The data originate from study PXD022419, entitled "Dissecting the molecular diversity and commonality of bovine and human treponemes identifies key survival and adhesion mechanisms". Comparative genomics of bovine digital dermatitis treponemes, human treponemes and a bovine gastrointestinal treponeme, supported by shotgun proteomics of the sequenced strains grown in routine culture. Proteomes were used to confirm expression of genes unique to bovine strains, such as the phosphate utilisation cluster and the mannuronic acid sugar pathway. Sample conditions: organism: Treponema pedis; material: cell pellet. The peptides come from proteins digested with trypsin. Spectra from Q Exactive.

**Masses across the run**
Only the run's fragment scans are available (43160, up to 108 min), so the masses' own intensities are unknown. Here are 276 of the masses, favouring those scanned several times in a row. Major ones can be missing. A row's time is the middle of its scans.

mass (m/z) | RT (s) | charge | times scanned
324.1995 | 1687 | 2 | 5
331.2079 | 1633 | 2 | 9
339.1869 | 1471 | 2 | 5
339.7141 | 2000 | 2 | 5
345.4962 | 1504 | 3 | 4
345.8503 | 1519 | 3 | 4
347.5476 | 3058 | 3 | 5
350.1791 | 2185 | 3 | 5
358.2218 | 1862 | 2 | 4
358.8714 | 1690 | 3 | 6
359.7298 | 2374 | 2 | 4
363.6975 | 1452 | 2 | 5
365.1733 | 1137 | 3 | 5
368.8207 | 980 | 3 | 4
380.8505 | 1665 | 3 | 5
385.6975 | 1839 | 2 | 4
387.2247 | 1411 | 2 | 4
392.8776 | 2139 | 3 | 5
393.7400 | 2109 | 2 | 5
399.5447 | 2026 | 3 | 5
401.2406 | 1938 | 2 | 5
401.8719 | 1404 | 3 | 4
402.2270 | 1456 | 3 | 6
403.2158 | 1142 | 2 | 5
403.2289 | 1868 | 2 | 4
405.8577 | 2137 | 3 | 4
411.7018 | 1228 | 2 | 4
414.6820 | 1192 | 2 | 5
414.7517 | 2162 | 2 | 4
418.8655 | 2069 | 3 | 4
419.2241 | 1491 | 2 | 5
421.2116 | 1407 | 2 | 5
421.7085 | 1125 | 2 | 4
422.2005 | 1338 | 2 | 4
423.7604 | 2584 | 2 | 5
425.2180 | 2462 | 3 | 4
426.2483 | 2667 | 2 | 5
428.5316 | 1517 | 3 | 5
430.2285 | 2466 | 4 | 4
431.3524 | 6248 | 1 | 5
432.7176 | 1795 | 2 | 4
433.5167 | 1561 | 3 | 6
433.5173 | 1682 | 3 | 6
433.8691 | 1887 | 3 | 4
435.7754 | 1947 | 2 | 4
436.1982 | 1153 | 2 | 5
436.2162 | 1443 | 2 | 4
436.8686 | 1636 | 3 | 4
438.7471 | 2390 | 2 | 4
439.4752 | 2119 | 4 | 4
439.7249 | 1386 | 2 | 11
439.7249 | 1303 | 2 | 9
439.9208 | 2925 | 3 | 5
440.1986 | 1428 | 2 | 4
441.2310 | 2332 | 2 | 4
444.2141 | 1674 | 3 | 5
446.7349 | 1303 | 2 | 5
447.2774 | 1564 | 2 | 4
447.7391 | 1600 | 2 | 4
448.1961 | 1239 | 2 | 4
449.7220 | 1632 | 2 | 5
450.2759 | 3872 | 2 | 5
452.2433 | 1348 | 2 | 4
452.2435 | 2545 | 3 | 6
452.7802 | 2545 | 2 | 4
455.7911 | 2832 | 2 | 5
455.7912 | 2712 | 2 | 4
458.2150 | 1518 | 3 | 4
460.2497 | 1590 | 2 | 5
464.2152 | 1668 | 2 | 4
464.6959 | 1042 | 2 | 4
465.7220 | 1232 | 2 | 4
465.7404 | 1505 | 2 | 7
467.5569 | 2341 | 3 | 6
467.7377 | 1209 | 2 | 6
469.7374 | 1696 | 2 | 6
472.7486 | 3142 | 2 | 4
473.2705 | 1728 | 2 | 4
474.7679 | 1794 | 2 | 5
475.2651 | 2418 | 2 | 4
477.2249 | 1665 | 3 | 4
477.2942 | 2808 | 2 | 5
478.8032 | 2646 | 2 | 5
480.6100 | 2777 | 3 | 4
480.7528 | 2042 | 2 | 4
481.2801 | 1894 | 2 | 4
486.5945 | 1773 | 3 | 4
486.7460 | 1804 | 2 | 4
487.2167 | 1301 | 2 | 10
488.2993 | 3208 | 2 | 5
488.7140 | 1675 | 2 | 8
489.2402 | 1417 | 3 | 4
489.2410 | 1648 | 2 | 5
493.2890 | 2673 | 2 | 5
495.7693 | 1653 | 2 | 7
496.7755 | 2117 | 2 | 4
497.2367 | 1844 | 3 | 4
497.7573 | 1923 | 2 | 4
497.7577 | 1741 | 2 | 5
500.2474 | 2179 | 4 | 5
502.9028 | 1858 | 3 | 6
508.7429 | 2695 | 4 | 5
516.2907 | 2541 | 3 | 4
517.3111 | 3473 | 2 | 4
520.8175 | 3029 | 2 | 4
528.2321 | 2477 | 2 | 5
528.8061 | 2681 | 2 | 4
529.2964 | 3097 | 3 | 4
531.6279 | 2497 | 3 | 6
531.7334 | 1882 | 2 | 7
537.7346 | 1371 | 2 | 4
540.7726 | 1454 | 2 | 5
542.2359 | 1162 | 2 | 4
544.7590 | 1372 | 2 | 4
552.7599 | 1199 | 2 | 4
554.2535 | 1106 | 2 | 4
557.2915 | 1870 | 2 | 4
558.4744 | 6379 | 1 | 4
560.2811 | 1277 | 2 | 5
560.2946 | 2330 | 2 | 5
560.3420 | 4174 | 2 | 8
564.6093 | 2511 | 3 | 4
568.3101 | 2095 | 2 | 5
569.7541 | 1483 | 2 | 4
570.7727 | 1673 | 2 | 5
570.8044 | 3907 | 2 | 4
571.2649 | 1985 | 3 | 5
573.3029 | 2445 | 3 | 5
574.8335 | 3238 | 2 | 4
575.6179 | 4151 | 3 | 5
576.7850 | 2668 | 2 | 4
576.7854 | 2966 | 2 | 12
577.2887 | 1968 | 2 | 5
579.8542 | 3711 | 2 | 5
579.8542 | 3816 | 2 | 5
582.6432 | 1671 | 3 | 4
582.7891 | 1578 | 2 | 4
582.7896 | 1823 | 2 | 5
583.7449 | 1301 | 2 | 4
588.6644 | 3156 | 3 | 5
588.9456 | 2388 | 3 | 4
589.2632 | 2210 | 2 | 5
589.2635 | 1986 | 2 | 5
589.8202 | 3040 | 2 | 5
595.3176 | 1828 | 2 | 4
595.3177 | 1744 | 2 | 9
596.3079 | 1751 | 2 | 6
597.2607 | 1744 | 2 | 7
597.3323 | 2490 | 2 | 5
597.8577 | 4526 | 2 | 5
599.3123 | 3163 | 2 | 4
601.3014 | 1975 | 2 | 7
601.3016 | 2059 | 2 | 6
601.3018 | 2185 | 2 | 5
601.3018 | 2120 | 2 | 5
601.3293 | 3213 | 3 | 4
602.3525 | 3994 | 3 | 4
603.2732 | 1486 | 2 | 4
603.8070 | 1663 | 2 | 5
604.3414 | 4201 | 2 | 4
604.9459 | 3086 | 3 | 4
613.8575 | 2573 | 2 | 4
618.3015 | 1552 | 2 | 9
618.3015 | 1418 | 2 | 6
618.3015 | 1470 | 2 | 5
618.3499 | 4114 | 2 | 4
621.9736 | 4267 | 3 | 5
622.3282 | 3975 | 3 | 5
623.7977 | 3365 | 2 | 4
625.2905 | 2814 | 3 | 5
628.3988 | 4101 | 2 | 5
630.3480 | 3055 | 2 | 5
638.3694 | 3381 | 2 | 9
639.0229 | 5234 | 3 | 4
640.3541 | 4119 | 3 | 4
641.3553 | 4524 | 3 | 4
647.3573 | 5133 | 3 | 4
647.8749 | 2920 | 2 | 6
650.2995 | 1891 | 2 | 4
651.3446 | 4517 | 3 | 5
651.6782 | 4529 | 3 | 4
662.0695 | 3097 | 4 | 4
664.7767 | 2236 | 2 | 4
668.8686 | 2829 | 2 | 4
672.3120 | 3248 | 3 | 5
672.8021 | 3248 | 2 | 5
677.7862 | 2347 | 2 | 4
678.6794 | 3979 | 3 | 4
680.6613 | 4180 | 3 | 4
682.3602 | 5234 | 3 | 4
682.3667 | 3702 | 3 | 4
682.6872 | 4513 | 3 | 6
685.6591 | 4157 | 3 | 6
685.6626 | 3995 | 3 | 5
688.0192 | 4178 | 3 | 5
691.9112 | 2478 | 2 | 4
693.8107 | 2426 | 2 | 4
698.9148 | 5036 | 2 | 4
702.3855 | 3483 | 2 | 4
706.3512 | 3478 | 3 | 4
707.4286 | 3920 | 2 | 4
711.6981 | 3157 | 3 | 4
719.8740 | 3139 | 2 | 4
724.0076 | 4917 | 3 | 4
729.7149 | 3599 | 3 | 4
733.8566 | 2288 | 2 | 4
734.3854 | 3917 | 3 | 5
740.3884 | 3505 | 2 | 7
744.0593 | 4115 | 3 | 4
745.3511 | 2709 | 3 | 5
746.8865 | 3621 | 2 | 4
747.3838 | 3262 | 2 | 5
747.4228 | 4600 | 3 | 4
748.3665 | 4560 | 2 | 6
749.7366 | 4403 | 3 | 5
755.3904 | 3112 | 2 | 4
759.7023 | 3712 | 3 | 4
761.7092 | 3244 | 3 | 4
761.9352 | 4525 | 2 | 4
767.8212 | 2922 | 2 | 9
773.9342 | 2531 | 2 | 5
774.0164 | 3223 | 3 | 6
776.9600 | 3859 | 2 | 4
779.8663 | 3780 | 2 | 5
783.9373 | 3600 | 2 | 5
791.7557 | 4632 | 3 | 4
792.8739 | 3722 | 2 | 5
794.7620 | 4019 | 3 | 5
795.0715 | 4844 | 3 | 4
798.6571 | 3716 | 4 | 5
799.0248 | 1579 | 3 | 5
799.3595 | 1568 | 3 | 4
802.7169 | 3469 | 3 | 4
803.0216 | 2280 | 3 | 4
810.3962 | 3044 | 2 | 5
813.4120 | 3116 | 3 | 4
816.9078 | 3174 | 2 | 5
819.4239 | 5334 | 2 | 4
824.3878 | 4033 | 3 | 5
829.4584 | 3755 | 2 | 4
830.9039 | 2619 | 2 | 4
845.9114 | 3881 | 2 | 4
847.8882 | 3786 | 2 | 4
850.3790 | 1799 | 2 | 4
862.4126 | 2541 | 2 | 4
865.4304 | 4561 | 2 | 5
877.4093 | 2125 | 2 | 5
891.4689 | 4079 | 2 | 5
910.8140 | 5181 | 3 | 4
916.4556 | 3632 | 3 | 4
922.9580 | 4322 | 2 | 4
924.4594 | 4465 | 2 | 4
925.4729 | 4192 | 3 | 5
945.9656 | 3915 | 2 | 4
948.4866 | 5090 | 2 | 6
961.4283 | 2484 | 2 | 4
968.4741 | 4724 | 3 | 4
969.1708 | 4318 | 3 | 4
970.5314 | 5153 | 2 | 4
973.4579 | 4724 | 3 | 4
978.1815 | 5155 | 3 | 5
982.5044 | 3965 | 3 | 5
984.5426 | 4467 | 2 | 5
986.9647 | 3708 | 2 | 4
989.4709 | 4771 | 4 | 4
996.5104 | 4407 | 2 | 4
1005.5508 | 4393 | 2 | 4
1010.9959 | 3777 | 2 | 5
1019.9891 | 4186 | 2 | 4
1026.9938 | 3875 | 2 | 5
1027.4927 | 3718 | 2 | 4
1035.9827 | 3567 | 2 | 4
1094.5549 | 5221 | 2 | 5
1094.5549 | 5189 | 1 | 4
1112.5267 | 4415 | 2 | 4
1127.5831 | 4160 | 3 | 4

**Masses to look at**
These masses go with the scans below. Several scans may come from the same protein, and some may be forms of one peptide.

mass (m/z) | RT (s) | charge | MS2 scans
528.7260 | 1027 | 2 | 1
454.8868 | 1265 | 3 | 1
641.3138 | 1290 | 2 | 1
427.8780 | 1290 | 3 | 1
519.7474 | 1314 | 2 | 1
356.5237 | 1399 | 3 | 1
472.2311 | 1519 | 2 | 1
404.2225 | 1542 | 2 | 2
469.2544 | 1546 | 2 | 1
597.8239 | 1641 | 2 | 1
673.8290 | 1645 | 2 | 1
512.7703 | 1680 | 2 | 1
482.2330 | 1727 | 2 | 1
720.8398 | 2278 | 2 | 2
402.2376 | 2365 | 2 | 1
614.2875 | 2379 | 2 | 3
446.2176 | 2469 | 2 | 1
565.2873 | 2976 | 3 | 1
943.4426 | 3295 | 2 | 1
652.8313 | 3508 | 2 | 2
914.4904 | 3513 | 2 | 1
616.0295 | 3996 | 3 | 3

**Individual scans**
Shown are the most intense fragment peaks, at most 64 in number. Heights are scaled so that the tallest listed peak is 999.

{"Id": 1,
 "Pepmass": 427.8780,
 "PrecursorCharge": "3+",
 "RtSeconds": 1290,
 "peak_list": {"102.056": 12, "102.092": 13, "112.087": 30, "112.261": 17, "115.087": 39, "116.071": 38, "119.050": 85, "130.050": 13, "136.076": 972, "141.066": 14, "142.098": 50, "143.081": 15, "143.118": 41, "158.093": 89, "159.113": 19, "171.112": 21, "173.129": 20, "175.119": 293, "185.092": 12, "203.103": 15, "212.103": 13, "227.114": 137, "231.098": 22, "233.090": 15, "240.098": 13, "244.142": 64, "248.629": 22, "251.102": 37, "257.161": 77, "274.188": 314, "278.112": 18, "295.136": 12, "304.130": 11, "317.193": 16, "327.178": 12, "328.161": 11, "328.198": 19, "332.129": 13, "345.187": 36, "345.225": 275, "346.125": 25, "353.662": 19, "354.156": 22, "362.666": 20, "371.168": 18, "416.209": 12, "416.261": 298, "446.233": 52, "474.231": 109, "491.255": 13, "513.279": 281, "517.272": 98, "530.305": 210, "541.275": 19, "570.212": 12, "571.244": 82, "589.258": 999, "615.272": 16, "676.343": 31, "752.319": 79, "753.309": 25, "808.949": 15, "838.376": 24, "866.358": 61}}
Putative peptide: SRTEDYNAAVR
Confidence: very strong, 99%
Next best: nothing close
Source protein: Treponemal membrane protein (TPE_0311, S5ZJS7, Treponema pedis)
Assigned peaks: 102.056 [immonium E], 112.087 [immonium R-NH3], 115.087 [internal AA-CO], 136.076 [immonium Y], 143.081 [internal AA], 143.118 [internal AV-CO], 158.093 [y1-NH3+], 171.112 [internal AV], 175.119 [y1+], 203.103 [internal TE-CO], 227.114 [b2-NH3+], 231.098 [internal TE], 244.142 [b2+], 257.161 [y2-NH3+], 274.188 [y2+], 278.112 [internal YN], 295.136 [b5++], 317.193 [a3+], 327.178 [b3-H2O+], 328.161 [b3-NH3+], 328.198 [y3-NH3+], 345.187 [b3+], 345.225 [y3+], 346.125 [internal TED], 416.261 [y4+], 446.233 [a4+], 474.231 [b4+], 513.279 [y5-NH3+], 530.305 [y5+], 571.244 [b5-H2O+], 589.258 [b5+], 676.343 [y6-NH3+], 752.319 [b6+], 866.358 [b7+]

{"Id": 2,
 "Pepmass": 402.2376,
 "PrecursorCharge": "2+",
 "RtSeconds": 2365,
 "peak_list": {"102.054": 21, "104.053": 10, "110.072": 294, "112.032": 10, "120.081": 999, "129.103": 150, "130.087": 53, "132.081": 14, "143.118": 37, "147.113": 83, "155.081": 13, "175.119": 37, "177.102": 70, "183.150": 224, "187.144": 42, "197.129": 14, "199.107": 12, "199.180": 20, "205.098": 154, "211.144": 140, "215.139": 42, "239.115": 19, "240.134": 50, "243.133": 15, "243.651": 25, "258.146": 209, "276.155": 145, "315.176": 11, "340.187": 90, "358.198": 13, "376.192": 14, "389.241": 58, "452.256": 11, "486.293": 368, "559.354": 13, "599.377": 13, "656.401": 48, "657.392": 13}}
Putative peptide: FGIPIEK
Confidence: very strong, 99%
Next best: nothing close
Source protein: Uncharacterized protein (TPE_2681, S6A280, Treponema pedis)
Assigned peaks: 120.081 [immonium F], 129.103 [y1-H2O+], 130.087 [y1-NH3+], 147.113 [y1+], 177.102 [a2+], 183.150 [internal IP-CO], 205.098 [b2+], 211.144 [internal IP], 215.139 [internal IE-CO], 243.133 [internal IE], 243.651 [y4++], 258.146 [y2-H2O+], 276.155 [y2+], 340.187 [internal PIE], 389.241 [y3+], 486.293 [y4+], 599.377 [y5+], 656.401 [y6+]

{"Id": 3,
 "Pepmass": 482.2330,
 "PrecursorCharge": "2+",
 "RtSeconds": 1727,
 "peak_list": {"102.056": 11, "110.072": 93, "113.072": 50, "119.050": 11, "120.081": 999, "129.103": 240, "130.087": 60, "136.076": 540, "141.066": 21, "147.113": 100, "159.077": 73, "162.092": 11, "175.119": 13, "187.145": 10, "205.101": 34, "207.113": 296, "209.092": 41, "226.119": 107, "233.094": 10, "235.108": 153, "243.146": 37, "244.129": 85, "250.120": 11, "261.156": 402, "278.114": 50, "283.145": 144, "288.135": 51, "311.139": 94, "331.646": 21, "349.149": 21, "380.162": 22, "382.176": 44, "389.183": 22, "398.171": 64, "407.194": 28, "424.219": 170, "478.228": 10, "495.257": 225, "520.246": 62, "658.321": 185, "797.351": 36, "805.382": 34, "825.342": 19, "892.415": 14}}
Putative peptide: ASFYAYNK
Confidence: very strong, 99%
Next best: nothing close
Source protein: Treponemal membrane protein (TPE_0311, S5ZJS7, Treponema pedis)
Assigned peaks: 120.081 [immonium F], 129.103 [y1-H2O+], 130.087 [y1-NH3+], 136.076 [immonium Y], 141.066 [b2-H2O+], 147.113 [y1+], 159.077 [b2+], 207.113 [internal SF-CO], 235.108 [internal SF], 243.146 [y2-H2O+], 244.129 [y2-NH3+], 250.120 [internal YN-CO], 261.156 [y2+], 278.114 [internal YN], 283.145 [internal FY-CO], 288.135 [b3-H2O+], 311.139 [internal FY], 349.149 [internal AYN], 380.162 [internal SFY-H2O], 382.176 [internal FYA], 398.171 [internal SFY], 407.194 [y3-NH3+], 424.219 [y3+], 478.228 [y4-NH3+], 495.257 [y4+], 658.321 [y5+], 805.382 [y6+], 892.415 [y7+]

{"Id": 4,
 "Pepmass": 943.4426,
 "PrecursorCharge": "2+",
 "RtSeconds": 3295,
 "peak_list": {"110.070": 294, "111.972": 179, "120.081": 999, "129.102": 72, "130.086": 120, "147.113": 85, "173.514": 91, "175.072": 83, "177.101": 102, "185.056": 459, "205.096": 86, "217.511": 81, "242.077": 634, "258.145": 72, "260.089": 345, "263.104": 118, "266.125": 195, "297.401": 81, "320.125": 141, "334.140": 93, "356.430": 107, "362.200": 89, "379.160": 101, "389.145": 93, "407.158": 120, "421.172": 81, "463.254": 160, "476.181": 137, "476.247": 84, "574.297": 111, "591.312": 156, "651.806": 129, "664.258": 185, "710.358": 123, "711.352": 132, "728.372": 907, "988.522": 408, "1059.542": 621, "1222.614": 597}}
Putative peptide: DSGFDAAYAFIHQTSQK
Confidence: very strong, 99%
Next best: nothing close
Source protein: Uncharacterized protein (TPE_2681, S6A280, Treponema pedis)
Assigned peaks: 110.070 [immonium H], 120.081 [immonium F], 129.102 [y1-H2O+], 130.086 [y1-NH3+], 147.113 [y1+], 175.072 [a2+], 177.101 [internal GF-CO], 185.056 [b2-H2O+], 205.096 [internal GF], 242.077 [b3-H2O+], 258.145 [y2-NH3+], 260.089 [b3+], 263.104 [internal FD], 266.125 [internal HQ], 320.125 [internal GFD], 334.140 [internal FDA], 362.200 [y3+], 379.160 [a4+], 389.145 [b4-H2O+], 407.158 [b4+], 421.172 [internal DAAY], 463.254 [y4+], 591.312 [y5+], 664.258 [b7+], 710.358 [y6-H2O+], 711.352 [y6-NH3+], 728.372 [y6+], 988.522 [y8+], 1059.542 [y9+], 1222.614 [y10+]

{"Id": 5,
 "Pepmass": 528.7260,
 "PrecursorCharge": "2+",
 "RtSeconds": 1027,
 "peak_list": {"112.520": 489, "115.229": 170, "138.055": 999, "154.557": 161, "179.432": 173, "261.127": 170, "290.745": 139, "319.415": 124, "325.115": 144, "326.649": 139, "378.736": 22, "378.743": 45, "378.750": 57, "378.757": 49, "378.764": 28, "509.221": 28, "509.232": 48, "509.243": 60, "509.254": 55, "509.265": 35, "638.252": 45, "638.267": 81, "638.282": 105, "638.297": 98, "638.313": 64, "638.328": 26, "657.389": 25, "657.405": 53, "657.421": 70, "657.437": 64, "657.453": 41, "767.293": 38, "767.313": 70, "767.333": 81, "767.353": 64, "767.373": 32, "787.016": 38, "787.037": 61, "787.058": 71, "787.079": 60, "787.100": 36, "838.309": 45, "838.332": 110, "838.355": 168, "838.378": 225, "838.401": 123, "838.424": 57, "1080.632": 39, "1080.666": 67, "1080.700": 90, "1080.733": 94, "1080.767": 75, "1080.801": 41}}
Putative peptide: AM(+15.99)AEEGNYR
Confidence: strong, 90%
Next best: nothing close
Source protein: Treponemal membrane protein (TPE_0311, S5ZJS7, Treponema pedis)
Assigned peaks: 509.243 [y4+], 638.282 [y5+], 767.333 [y6+], 838.378 [y7+]

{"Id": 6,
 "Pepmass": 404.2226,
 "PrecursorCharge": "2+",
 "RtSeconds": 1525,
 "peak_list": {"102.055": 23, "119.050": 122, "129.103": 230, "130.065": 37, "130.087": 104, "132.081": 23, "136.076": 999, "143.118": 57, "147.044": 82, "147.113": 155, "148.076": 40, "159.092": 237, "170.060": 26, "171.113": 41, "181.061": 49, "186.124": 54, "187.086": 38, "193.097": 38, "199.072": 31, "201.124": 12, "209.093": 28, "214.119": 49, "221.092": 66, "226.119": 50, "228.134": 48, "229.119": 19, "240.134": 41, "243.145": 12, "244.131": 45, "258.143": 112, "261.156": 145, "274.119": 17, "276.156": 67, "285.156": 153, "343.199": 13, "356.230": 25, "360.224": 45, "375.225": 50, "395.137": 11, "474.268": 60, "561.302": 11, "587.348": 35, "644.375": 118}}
Putative peptide: YGLNVNK
Confidence: very strong, 99%
Next best: nothing close
Source protein: Uncharacterized protein (TPE_2681, S6A280, Treponema pedis)
Assigned peaks: 129.103 [y1-H2O+], 130.087 [y1-NH3+], 136.076 [immonium Y], 143.118 [internal GL-CO], 147.113 [y1+], 171.113 [internal GL], 186.124 [internal NV-CO], 193.097 [a2+], 214.119 [internal NV], 221.092 [b2+], 228.134 [internal LN], 243.145 [y2-H2O+], 244.131 [y2-NH3+], 261.156 [y2+], 285.156 [internal GLN], 343.199 [y3-NH3+], 360.224 [y3+], 474.268 [y4+], 587.348 [y5+], 644.375 [y6+]

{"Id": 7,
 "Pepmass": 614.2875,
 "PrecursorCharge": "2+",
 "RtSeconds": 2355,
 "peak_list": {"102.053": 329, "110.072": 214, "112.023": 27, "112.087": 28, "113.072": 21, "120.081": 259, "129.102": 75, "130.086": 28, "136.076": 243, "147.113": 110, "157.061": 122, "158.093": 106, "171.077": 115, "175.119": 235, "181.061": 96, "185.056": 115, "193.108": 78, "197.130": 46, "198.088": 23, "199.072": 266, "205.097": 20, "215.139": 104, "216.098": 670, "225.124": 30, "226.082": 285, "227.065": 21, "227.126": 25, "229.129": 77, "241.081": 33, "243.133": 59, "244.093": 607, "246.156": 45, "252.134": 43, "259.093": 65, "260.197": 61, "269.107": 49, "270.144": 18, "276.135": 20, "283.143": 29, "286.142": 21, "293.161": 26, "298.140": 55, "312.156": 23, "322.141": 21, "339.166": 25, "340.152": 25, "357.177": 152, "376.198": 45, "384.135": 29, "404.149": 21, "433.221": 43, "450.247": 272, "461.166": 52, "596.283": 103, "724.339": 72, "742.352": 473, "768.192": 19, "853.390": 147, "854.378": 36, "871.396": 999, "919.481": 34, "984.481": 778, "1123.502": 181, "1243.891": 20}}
Putative peptide: NEIEEYGFAR
Confidence: very strong, 99%
Next best: nothing close
Source protein: Treponemal membrane protein (TPE_0311, S5ZJS7, Treponema pedis)
Assigned peaks: 112.087 [immonium R-NH3], 120.081 [immonium F], 136.076 [immonium Y], 158.093 [y1-NH3+], 175.119 [y1+], 205.097 [internal GF], 215.139 [internal EI-CO], 216.098 [a2+], 225.124 [internal EI-H2O], 226.082 [b2-H2O+], 227.065 [b2-NH3+], 229.129 [y2-NH3+], 241.081 [internal EE-H2O], 243.133 [internal EI], 244.093 [b2+], 246.156 [y2+], 259.093 [internal EE], 276.135 [internal GFA], 339.166 [b3-H2O+], 340.152 [b3-NH3+], 357.177 [b3+], 376.198 [y3-NH3+], 433.221 [y4-NH3+], 450.247 [y4+], 596.283 [y5-NH3+], 724.339 [y6-H2O+], 742.352 [y6+], 853.390 [y7-H2O+], 871.396 [y7+], 984.481 [y8+]

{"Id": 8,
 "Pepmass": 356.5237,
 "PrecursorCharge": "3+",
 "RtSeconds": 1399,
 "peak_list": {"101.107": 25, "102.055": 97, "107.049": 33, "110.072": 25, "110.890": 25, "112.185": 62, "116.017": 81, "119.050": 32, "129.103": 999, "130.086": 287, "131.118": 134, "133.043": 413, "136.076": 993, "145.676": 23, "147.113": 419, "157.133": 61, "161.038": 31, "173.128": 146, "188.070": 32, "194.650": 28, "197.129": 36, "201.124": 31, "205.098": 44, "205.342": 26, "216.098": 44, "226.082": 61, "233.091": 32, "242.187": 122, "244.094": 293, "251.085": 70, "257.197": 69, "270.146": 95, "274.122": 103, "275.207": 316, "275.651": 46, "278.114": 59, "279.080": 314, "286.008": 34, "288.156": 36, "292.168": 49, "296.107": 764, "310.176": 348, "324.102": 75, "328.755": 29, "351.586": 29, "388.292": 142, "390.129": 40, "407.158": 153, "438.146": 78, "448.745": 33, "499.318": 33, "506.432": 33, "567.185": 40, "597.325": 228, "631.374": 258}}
Putative peptide: IC(+57.02)YNEIKK
Confidence: moderate, 75%
Next best: nothing close
Source protein: Uncharacterized protein (TPE_2681, S6A280, Treponema pedis), if the peptide is right
Assigned peaks: 101.107 [immonium K], 102.055 [immonium E], 129.103 [y1-H2O+], 130.086 [y1-NH3+], 133.043 [immonium C(cam)], 136.076 [immonium Y], 147.113 [y1+], 194.650 [y3++], 257.197 [y2-H2O+], 274.122 [b2+], 275.207 [y2+], 388.292 [y3+], 407.158 [internal YNE], 438.146 [internal C(+57.02)YN], 499.318 [y4-H2O+], 567.185 [internal C(+57.02)YNE], 631.374 [y5+]

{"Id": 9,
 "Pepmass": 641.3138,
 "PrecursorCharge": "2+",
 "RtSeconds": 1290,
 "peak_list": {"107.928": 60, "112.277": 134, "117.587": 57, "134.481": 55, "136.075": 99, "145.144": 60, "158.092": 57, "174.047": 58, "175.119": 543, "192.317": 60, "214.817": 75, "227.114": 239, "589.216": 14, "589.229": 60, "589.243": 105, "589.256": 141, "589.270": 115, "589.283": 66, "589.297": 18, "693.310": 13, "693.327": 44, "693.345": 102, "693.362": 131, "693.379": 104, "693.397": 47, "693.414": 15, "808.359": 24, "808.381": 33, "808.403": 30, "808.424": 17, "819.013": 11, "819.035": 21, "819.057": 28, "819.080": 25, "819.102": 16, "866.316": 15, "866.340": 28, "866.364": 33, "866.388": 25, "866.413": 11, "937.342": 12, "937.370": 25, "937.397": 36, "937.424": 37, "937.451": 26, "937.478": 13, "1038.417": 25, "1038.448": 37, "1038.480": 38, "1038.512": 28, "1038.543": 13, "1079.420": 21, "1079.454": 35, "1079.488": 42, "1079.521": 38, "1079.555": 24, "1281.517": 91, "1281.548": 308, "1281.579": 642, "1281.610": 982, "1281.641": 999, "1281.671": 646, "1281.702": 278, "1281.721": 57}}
Same neutral mass as scan 1, in a different charge state and at about the same time. The peaks in common include scan 1's b5+, b7+ and y1+.
Putative peptide: SRTEDYNAAVR
Confidence: very strong, 99%
Next best: nothing close
Source protein: Treponemal membrane protein (TPE_0311, S5ZJS7, Treponema pedis)
Assigned peaks: 136.075 [immonium Y], 158.092 [y1-NH3+], 175.119 [y1+], 227.114 [b2-NH3+], 589.256 [b5+], 589.283 [y10-NH3++], 693.362 [y6+], 808.403 [y7+], 866.364 [b7+], 937.397 [b8+], 937.424 [y8+], 1038.480 [y9+], 1281.610 [prec+]

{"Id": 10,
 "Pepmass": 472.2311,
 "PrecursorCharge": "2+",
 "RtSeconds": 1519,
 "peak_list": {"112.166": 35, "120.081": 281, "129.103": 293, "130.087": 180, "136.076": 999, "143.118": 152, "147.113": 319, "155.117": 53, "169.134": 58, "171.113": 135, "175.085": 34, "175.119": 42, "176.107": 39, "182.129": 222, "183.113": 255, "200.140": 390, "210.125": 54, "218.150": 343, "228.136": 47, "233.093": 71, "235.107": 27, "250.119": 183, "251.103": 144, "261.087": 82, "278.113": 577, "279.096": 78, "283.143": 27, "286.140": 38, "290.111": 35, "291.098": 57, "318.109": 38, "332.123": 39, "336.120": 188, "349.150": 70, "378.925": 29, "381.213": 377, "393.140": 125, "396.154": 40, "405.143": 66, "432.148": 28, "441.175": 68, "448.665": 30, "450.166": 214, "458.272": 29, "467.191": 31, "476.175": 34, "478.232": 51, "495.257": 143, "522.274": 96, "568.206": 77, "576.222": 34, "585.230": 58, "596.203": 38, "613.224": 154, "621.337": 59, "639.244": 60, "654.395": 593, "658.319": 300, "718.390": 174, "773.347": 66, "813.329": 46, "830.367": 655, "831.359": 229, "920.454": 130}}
Putative peptide: IGDYNYAK
Confidence: very strong, 99%
Next best: nothing close
Source protein: Uncharacterized protein (TPE_2681, S6A280, Treponema pedis)
Assigned peaks: 129.103 [y1-H2O+], 130.087 [y1-NH3+], 136.076 [immonium Y], 143.118 [a2+], 147.113 [y1+], 171.113 [b2+], 200.140 [y2-H2O+], 218.150 [y2+], 286.140 [b3+], 336.120 [internal GDY], 349.150 [internal NYA], 381.213 [y3+], 393.140 [internal DYN], 441.175 [internal YNY], 450.166 [internal GDYN], 478.232 [y4-NH3+], 495.257 [y4+], 658.319 [y5+], 773.347 [y6+], 830.367 [y7+]

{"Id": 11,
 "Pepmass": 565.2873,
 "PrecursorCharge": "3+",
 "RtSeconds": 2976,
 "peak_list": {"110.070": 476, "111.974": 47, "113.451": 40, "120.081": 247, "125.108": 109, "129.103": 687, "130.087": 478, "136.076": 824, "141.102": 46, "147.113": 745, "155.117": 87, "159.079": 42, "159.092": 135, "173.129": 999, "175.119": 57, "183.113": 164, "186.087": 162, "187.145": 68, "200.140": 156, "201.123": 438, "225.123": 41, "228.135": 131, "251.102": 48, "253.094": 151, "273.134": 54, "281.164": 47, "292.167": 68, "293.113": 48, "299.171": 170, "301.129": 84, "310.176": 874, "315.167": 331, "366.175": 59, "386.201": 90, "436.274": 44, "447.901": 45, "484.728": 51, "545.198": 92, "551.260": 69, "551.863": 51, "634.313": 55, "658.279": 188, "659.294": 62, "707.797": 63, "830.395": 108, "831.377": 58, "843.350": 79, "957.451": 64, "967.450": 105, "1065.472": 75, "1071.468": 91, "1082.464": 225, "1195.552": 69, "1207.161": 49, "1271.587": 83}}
Putative peptide: LSINALDHYELDYK
Confidence: very strong, 99%
Next best: nothing close
Source protein: Treponemal membrane protein (TPE_0311, S5ZJS7, Treponema pedis)
Assigned peaks: 110.070 [immonium H], 129.103 [y1-H2O+], 130.087 [y1-NH3+], 136.076 [immonium Y], 147.113 [y1+], 173.129 [a2+], 183.113 [b2-H2O+], 186.087 [internal NA], 200.140 [internal IN-CO], 201.123 [b2+], 228.135 [internal IN], 253.094 [internal DH], 273.134 [internal HY-CO], 292.167 [y2-H2O+], 293.113 [internal YE], 299.171 [internal INA], 301.129 [internal HY], 310.176 [y2+], 315.167 [internal SIN], 366.175 [internal LDH], 386.201 [internal SINA], 545.198 [internal DHYE], 830.395 [y6+], 967.450 [y7+], 1195.552 [y9+]

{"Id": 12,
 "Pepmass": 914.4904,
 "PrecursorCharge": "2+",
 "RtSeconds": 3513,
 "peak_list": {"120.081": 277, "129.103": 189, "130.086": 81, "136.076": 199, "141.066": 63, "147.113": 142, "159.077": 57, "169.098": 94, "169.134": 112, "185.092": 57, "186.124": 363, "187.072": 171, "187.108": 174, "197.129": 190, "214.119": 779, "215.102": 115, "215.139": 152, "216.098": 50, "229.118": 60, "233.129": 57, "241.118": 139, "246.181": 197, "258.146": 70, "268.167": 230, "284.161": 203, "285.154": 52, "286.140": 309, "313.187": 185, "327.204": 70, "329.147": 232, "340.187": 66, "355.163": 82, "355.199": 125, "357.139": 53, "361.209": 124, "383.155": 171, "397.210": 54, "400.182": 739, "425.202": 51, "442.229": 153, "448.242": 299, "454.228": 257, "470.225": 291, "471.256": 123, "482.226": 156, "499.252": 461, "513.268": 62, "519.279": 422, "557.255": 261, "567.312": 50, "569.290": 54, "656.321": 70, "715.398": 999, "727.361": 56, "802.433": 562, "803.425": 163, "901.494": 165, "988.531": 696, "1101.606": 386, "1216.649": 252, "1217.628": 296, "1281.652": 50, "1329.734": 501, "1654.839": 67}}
Putative peptide: ADVNVLDISVSPVASDVK
Confidence: very strong, 99%
Next best: nothing close
Source protein: Uncharacterized protein (TPE_2681, S6A280, Treponema pedis)
Assigned peaks: 129.103 [y1-H2O+], 130.086 [y1-NH3+], 147.113 [y1+], 159.077 [a2+], 169.098 [internal SV-H2O], 169.134 [internal PV-CO], 185.092 [internal SP], 186.124 [internal VN-CO], 187.072 [b2+], 187.108 [internal SV], 197.129 [internal PV], 214.119 [internal VN], 215.102 [internal DV], 229.118 [internal LD], 246.181 [y2+], 258.146 [a3+], 268.167 [internal PVA], 284.161 [internal VSP], 286.140 [b3+], 313.187 [internal VNV], 327.204 [internal NVL], 329.147 [internal DVN], 355.199 [internal SPVA], 361.209 [y3+], 383.155 [b4-NH3+], 400.182 [b4+], 442.229 [internal NVLD], 448.242 [y4+], 470.225 [internal PVASD], 471.256 [a5+], 482.226 [b5-NH3+], 499.252 [b5+], 519.279 [y5+], 569.290 [internal PVASDV], 715.398 [y7+], 727.361 [b7+], 802.433 [y8+], 901.494 [y9+], 988.531 [y10+], 1101.606 [y11+], 1216.649 [y12+], 1329.734 [y13+]

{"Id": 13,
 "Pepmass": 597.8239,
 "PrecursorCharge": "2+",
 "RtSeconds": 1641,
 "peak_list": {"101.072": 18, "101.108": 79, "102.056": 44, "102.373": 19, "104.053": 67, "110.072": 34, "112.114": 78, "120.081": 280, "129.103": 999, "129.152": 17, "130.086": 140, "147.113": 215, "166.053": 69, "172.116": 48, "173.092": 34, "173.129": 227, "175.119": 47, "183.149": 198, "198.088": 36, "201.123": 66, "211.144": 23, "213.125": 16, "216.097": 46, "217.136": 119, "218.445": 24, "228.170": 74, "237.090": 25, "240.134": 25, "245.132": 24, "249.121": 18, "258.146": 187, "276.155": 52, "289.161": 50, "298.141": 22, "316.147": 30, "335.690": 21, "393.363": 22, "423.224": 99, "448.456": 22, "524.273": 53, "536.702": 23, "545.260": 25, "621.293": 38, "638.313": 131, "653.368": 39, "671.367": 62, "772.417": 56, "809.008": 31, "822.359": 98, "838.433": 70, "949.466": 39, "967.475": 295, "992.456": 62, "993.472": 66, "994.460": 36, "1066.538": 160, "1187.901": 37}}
Putative peptide: KVESINTFEK
Confidence: very strong, 99%
Next best: nothing close
Source protein: Uncharacterized protein (TPE_2681, S6A280, Treponema pedis)
Assigned peaks: 101.108 [a1+], 102.056 [immonium E], 120.081 [immonium F], 129.103 [y1-H2O+], 130.086 [y1-NH3+], 147.113 [y1+], 173.129 [internal SI-CO], 198.088 [internal NT-H2O], 201.123 [internal SI], 211.144 [b2-NH3+], 216.097 [internal NT], 228.170 [b2+], 249.121 [internal TF], 258.146 [y2-H2O+], 276.155 [y2+], 298.141 [internal VES-H2O], 316.147 [internal VES], 423.224 [y3+], 524.273 [y4+], 621.293 [y5-NH3+], 638.313 [y5+], 653.368 [b6-H2O+], 671.367 [b6+], 772.417 [b7+], 838.433 [y7+], 949.466 [y8-H2O+], 967.475 [y8+], 1066.538 [y9+]

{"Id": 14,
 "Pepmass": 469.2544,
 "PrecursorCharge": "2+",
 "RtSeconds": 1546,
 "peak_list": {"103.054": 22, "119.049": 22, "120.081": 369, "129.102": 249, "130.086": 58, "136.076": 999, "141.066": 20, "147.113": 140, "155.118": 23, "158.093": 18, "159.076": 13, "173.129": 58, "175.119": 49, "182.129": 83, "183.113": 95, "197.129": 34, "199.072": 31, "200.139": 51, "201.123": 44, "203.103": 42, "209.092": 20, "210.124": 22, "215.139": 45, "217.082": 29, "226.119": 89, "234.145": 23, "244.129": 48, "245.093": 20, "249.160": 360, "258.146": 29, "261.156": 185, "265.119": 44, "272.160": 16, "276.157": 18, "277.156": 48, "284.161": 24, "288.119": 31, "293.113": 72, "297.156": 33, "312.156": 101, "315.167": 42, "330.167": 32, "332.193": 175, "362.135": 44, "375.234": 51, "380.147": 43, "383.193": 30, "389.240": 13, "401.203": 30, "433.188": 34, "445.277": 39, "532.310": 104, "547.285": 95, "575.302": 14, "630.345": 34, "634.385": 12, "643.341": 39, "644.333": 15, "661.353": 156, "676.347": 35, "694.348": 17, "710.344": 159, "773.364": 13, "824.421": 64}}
Putative peptide: LYESIANK
Confidence: very strong, 99%
Next best: nothing close
Source protein: Treponemal membrane protein (TPE_0311, S5ZJS7, Treponema pedis)
Assigned peaks: 129.102 [y1-H2O+], 130.086 [y1-NH3+], 136.076 [immonium Y], 147.113 [y1+], 173.129 [internal SI-CO], 183.113 [internal SI-H2O], 199.072 [internal ES-H2O], 201.123 [internal SI], 217.082 [internal ES], 244.129 [y2-NH3+], 249.160 [a2+], 258.146 [y5-NH3++], 261.156 [y2+], 265.119 [internal YE-CO], 272.160 [internal SIA], 277.156 [b2+], 293.113 [internal YE], 312.156 [internal ESI-H2O], 315.167 [y3-NH3+], 330.167 [internal ESI], 332.193 [y3+], 362.135 [internal YES-H2O], 380.147 [internal YES], 401.203 [internal ESIA], 445.277 [y4+], 532.310 [y5+], 643.341 [y6-H2O+], 661.353 [y6+], 824.421 [y7+]

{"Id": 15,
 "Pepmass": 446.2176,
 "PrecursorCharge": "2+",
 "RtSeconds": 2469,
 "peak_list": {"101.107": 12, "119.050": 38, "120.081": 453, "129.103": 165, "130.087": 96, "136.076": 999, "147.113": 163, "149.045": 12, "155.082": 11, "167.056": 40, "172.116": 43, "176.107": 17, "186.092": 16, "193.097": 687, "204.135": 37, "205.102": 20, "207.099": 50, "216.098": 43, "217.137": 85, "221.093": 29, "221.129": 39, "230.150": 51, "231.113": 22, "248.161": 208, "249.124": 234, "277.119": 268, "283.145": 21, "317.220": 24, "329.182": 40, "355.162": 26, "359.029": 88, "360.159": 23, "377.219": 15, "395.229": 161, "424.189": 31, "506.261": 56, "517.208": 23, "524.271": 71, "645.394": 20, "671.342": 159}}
Putative peptide: GYFEFTK
Confidence: very strong, 98%
Next best: nothing close
Source protein: Treponemal membrane protein (TPE_0311, S5ZJS7, Treponema pedis)
Assigned peaks: 101.107 [immonium K], 120.081 [immonium F], 129.103 [y1-H2O+], 130.087 [y1-NH3+], 136.076 [immonium Y], 147.113 [y1+], 193.097 [a2+], 221.093 [b2+], 221.129 [internal FT-CO], 230.150 [y2-H2O+], 231.113 [internal FT-H2O], 248.161 [y2+], 249.124 [internal FT], 277.119 [internal FE], 377.219 [y3-H2O+], 395.229 [y3+], 424.189 [internal FEF], 506.261 [y4-H2O+], 524.271 [y4+], 671.342 [y5+]

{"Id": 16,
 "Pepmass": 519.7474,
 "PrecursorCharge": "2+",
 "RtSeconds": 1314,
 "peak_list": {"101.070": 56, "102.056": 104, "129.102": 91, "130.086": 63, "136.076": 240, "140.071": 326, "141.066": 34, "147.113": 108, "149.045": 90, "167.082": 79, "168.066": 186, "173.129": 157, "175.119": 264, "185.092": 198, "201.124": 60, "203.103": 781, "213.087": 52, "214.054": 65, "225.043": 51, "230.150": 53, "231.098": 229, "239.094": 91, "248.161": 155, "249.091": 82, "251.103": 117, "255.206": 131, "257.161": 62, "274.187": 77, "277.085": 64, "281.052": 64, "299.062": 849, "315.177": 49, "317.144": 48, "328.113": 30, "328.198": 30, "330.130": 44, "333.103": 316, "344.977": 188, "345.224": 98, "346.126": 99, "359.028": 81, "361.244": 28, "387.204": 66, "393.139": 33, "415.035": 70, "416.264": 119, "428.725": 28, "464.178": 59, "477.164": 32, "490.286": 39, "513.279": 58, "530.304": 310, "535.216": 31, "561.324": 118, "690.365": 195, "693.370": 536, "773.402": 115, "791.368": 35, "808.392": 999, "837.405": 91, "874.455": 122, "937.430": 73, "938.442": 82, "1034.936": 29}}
Against scan 1, this peptide measures about 243.13 Da lighter. The peaks in common include scan 1's y1+, y2+, y3+, y4+ and y5+. Shifted by that mass: scan 1's b4+ to 231.098 (b2+ here), b5+ to 346.126 (b3+ here).
Putative peptide: TEDYNAAVR
Confidence: very strong, 99%
Next best: nothing close
Source protein: Treponemal membrane protein (TPE_0311, S5ZJS7, Treponema pedis)
Assigned peaks: 102.056 [immonium E], 136.076 [immonium Y], 175.119 [y1+], 203.103 [a2+], 213.087 [b2-H2O+], 231.098 [b2+], 257.161 [y2-NH3+], 274.187 [y2+], 328.113 [b3-H2O+], 328.198 [y3-NH3+], 345.224 [y3+], 346.126 [b3+], 393.139 [internal DYN], 416.264 [y4+], 464.178 [internal DYNA], 513.279 [y5-NH3+], 530.304 [y5+], 693.370 [y6+], 791.368 [y7-NH3+], 808.392 [y7+], 937.430 [y8+]
Probable second peptide in the scan: VTM(+15.99)EAEITK/2 at m/z 519.26, with 147.113 [y1+], 201.124 [b2+], 248.161 [y2+], 361.244 [y3+], 490.286 [y4+], 561.324 [y5+], 690.365 [y6+], 837.405 [y7+]

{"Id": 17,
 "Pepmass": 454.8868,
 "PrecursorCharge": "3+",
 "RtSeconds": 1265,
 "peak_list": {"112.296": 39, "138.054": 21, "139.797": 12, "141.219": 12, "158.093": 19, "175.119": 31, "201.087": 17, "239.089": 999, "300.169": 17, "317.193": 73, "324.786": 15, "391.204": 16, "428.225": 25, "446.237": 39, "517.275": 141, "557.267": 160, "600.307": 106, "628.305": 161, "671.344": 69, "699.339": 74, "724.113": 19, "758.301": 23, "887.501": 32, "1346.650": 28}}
Putative peptide: RAEAEAAM(+15.99)AEAAR
Confidence: very strong, 99%
Next best: nothing close
Source protein: Treponemal membrane protein (TPE_0311, S5ZJS7, Treponema pedis)
Assigned peaks: 158.093 [y1-NH3+], 175.119 [y1+], 300.169 [y3-NH3+], 317.193 [y3+], 428.225 [b4+], 446.237 [y4+], 517.275 [y5+], 557.267 [b5+], 600.307 [a6+], 628.305 [b6+], 671.344 [a7+], 699.339 [b7+]

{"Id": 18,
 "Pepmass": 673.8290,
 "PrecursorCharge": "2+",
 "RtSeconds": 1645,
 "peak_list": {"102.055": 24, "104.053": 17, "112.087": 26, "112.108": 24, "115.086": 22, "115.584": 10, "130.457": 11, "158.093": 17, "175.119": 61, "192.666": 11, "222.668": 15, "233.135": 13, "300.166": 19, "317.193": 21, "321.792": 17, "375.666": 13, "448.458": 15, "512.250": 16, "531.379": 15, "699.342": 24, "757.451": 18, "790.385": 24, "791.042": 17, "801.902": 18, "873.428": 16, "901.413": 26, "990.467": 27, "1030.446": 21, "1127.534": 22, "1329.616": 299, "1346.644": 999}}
Against scan 17, the neutral mass is about 16.00 Da lighter. Shared peaks include scan 17's b7+, y1+ and y3+.
Putative peptide: RAEAEAAMAEAAR
Confidence: strong, 90%
Next best: nothing close
Source protein: Treponemal membrane protein (TPE_0311, S5ZJS7, Treponema pedis)
Assigned peaks: 102.055 [immonium E], 104.053 [immonium M], 112.087 [immonium R-NH3], 158.093 [y1-NH3+], 175.119 [y1+], 300.166 [y3-NH3+], 317.193 [y3+], 699.342 [b7+], 790.385 [y8+], 873.428 [a9+], 901.413 [b9+], 990.467 [y10+], 1346.644 [prec+]

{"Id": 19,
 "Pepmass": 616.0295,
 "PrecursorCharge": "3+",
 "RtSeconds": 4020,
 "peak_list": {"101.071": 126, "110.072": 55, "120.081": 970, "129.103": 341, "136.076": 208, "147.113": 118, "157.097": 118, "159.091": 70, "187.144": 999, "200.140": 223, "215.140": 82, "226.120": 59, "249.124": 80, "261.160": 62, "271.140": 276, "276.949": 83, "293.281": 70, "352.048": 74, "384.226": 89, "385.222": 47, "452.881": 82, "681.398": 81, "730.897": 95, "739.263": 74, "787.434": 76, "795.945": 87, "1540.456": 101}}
Putative peptide: unidentified

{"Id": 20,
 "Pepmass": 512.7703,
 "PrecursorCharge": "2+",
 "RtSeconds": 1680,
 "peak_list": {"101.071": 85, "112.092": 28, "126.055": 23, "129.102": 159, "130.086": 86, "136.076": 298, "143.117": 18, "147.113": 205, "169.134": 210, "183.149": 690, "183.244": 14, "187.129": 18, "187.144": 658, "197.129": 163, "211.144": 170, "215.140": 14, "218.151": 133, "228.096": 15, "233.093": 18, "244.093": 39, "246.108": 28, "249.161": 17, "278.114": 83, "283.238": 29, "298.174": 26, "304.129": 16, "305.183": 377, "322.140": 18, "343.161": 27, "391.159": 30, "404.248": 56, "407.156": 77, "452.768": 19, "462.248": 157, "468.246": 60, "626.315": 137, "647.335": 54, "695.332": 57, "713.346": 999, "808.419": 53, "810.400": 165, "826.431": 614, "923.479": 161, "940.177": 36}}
Putative peptide: TLYNEVSAK
Confidence: very strong, 99%
Next best: nothing close
Source protein: Treponemal membrane protein (TPE_0311, S5ZJS7, Treponema pedis)
Assigned peaks: 129.102 [y1-H2O+], 130.086 [y1-NH3+], 136.076 [immonium Y], 147.113 [y1+], 187.144 [a2+], 197.129 [b2-H2O+], 215.140 [b2+], 218.151 [y2+], 305.183 [y3+], 343.161 [internal NEV], 404.248 [y4+], 407.156 [internal YNE], 462.248 [y8++], 647.335 [y6+], 810.400 [y7+], 923.479 [y8+]

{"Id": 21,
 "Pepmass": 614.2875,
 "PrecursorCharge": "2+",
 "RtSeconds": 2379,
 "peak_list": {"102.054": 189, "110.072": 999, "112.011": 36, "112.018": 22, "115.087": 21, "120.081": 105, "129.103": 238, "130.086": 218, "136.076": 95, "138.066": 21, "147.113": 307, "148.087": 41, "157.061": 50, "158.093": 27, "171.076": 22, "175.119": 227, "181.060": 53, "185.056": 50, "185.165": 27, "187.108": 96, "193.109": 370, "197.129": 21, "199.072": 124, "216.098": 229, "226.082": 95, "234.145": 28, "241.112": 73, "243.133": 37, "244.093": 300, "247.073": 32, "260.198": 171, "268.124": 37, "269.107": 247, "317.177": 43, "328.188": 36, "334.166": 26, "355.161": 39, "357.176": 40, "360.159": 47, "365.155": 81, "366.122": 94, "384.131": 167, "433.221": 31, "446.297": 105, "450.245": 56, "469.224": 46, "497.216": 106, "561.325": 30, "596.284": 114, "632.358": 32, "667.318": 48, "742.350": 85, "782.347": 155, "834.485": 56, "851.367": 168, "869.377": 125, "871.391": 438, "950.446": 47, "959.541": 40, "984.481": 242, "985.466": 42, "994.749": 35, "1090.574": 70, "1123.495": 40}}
Same precursor as scan 7 and at about the same time. Recurring here: scan 7's b2+, b3+, y1+, y4+, y6+, y7+ and y8+.
Putative peptide: NEIEEYGFAR
Confidence: very strong, 99%
Next best: nothing close
Source protein: Treponemal membrane protein (TPE_0311, S5ZJS7, Treponema pedis)
Assigned peaks: 102.054 [immonium E], 120.081 [immonium F], 136.076 [immonium Y], 158.093 [y1-NH3+], 175.119 [y1+], 216.098 [a2+], 226.082 [b2-H2O+], 244.093 [b2+], 357.176 [b3+], 433.221 [y4-NH3+], 450.245 [y4+], 596.284 [y5-NH3+], 742.350 [y6+], 871.391 [y7+], 984.481 [y8+]

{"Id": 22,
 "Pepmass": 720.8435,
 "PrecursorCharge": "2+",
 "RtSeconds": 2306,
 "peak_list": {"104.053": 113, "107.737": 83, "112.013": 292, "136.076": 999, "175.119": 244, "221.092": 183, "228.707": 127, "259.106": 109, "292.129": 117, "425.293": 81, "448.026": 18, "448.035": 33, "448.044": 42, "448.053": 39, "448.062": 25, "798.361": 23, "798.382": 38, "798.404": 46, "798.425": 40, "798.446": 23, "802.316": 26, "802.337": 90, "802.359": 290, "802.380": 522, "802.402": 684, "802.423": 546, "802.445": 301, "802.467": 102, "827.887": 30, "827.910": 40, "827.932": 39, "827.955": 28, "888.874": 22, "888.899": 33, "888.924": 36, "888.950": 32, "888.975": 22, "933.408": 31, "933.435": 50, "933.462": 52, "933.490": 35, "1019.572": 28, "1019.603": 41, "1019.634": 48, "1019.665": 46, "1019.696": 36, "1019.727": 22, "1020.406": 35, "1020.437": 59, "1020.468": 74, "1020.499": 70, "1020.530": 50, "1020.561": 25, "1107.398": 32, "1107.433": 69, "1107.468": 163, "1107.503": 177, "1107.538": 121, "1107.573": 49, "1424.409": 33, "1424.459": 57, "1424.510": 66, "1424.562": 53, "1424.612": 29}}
Putative peptide: YGLSSMPSNESIR
Confidence: very strong, 99%
Next best: nothing close
Source protein: Transporter (TPE_0022, S5ZR67, Treponema pedis)
Assigned peaks: 104.053 [immonium M], 136.076 [immonium Y], 175.119 [y1+], 221.092 [b2+], 802.402 [y7+], 933.435 [y8+], 1020.468 [y9+], 1107.503 [y10+]

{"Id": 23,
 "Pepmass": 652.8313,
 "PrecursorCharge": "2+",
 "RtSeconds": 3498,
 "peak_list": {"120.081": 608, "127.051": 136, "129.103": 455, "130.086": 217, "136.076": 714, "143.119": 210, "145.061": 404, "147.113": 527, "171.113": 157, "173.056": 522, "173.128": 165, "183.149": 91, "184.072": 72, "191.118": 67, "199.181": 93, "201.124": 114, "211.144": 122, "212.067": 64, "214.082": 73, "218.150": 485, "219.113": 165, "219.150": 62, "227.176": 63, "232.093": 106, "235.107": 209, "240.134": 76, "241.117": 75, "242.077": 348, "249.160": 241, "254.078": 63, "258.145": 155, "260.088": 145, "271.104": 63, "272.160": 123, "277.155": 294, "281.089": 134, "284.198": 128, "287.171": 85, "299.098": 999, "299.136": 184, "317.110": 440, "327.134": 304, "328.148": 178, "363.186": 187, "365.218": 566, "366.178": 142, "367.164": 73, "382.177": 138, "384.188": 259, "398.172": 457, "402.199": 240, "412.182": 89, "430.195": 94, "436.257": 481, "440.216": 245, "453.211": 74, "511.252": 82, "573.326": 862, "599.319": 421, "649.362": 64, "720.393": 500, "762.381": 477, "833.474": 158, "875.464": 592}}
Putative peptide: DGSGIIYYAFAK
Confidence: very strong, 99%
Next best: nothing close
Source protein: Uncharacterized protein (TPE_2681, S6A280, Treponema pedis)
Assigned peaks: 120.081 [immonium F], 129.103 [y1-H2O+], 130.086 [y1-NH3+], 136.076 [immonium Y], 143.119 [internal GI-CO], 145.061 [a2+], 147.113 [y1+], 171.113 [internal GI], 173.056 [b2+], 191.118 [internal AF-CO], 199.181 [internal II-CO], 201.124 [y2-NH3+], 218.150 [y2+], 219.113 [internal AF], 227.176 [internal II], 232.093 [a3+], 235.107 [internal YA], 240.134 [internal SGI-H2O], 242.077 [b3-H2O+], 249.160 [internal IY-CO], 258.145 [internal SGI], 260.088 [b3+], 277.155 [internal IY], 284.198 [internal GII], 299.098 [b4-H2O+], 317.110 [b4+], 327.134 [internal YY], 365.218 [y3+], 382.177 [internal YAF], 398.172 [internal YYA], 402.199 [a5+], 412.182 [b5-H2O+], 430.195 [b5+], 436.257 [y4+], 440.216 [internal IYY], 453.211 [internal YAFA], 511.252 [internal IYYA], 599.319 [y5+], 762.381 [y6+], 875.464 [y7+]

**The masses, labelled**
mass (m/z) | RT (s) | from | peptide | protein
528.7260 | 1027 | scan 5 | AM(+15.99)AEEGNYR | Treponemal membrane protein (S5ZJS7)
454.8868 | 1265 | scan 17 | RAEAEAAM(+15.99)AEAAR | Treponemal membrane protein (S5ZJS7)
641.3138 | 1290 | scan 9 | SRTEDYNAAVR | Treponemal membrane protein (S5ZJS7)
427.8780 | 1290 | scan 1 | SRTEDYNAAVR | Treponemal membrane protein (S5ZJS7)
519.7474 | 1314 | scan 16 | TEDYNAAVR | Treponemal membrane protein (S5ZJS7)
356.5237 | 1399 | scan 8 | IC(+57.02)YNEIKK (uncertain) | Uncharacterized protein (S6A280), if the peptide is right
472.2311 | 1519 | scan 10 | IGDYNYAK | Uncharacterized protein (S6A280)
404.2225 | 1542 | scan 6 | YGLNVNK | Uncharacterized protein (S6A280)
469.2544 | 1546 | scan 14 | LYESIANK | Treponemal membrane protein (S5ZJS7)
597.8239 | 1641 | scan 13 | KVESINTFEK | Uncharacterized protein (S6A280)
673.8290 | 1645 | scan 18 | RAEAEAAMAEAAR | Treponemal membrane protein (S5ZJS7)
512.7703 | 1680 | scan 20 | TLYNEVSAK | Treponemal membrane protein (S5ZJS7)
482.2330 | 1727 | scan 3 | ASFYAYNK | Treponemal membrane protein (S5ZJS7)
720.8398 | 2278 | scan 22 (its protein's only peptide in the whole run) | YGLSSMPSNESIR | Transporter (S5ZR67) (rests on one peptide)
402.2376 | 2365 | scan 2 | FGIPIEK | Uncharacterized protein (S6A280)
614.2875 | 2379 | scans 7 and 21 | NEIEEYGFAR | Treponemal membrane protein (S5ZJS7)
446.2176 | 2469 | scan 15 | GYFEFTK | Treponemal membrane protein (S5ZJS7)
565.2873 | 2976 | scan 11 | LSINALDHYELDYK | Treponemal membrane protein (S5ZJS7)
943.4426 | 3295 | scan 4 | DSGFDAAYAFIHQTSQK | Uncharacterized protein (S6A280)
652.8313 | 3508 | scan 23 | DGSGIIYYAFAK | Uncharacterized protein (S6A280)
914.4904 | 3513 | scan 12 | ADVNVLDISVSPVASDVK | Uncharacterized protein (S6A280)
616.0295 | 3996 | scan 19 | unlabelled | -

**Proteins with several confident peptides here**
- Scans 1, 3, 5, 7, 9, 11, 14, 15, 16, 17, 18, 20 and 21: 10 peptides of Treponemal membrane protein (TPE_0311, S5ZJS7, Treponema pedis). These scans cover residues 144-153, 165-178, 190-204, 225-235, 242-258 and 265-286 of its 356 residues.
- Scans 2, 4, 6, 10, 12, 13 and 23: 7 peptides of Uncharacterized protein (TPE_2681, S6A280, Treponema pedis). These scans cover residues 86-95, 194-201, 248-254, 267-273, 279-290, 294-310 and 338-355 of its 398 residues. Scan 8 may belong here too.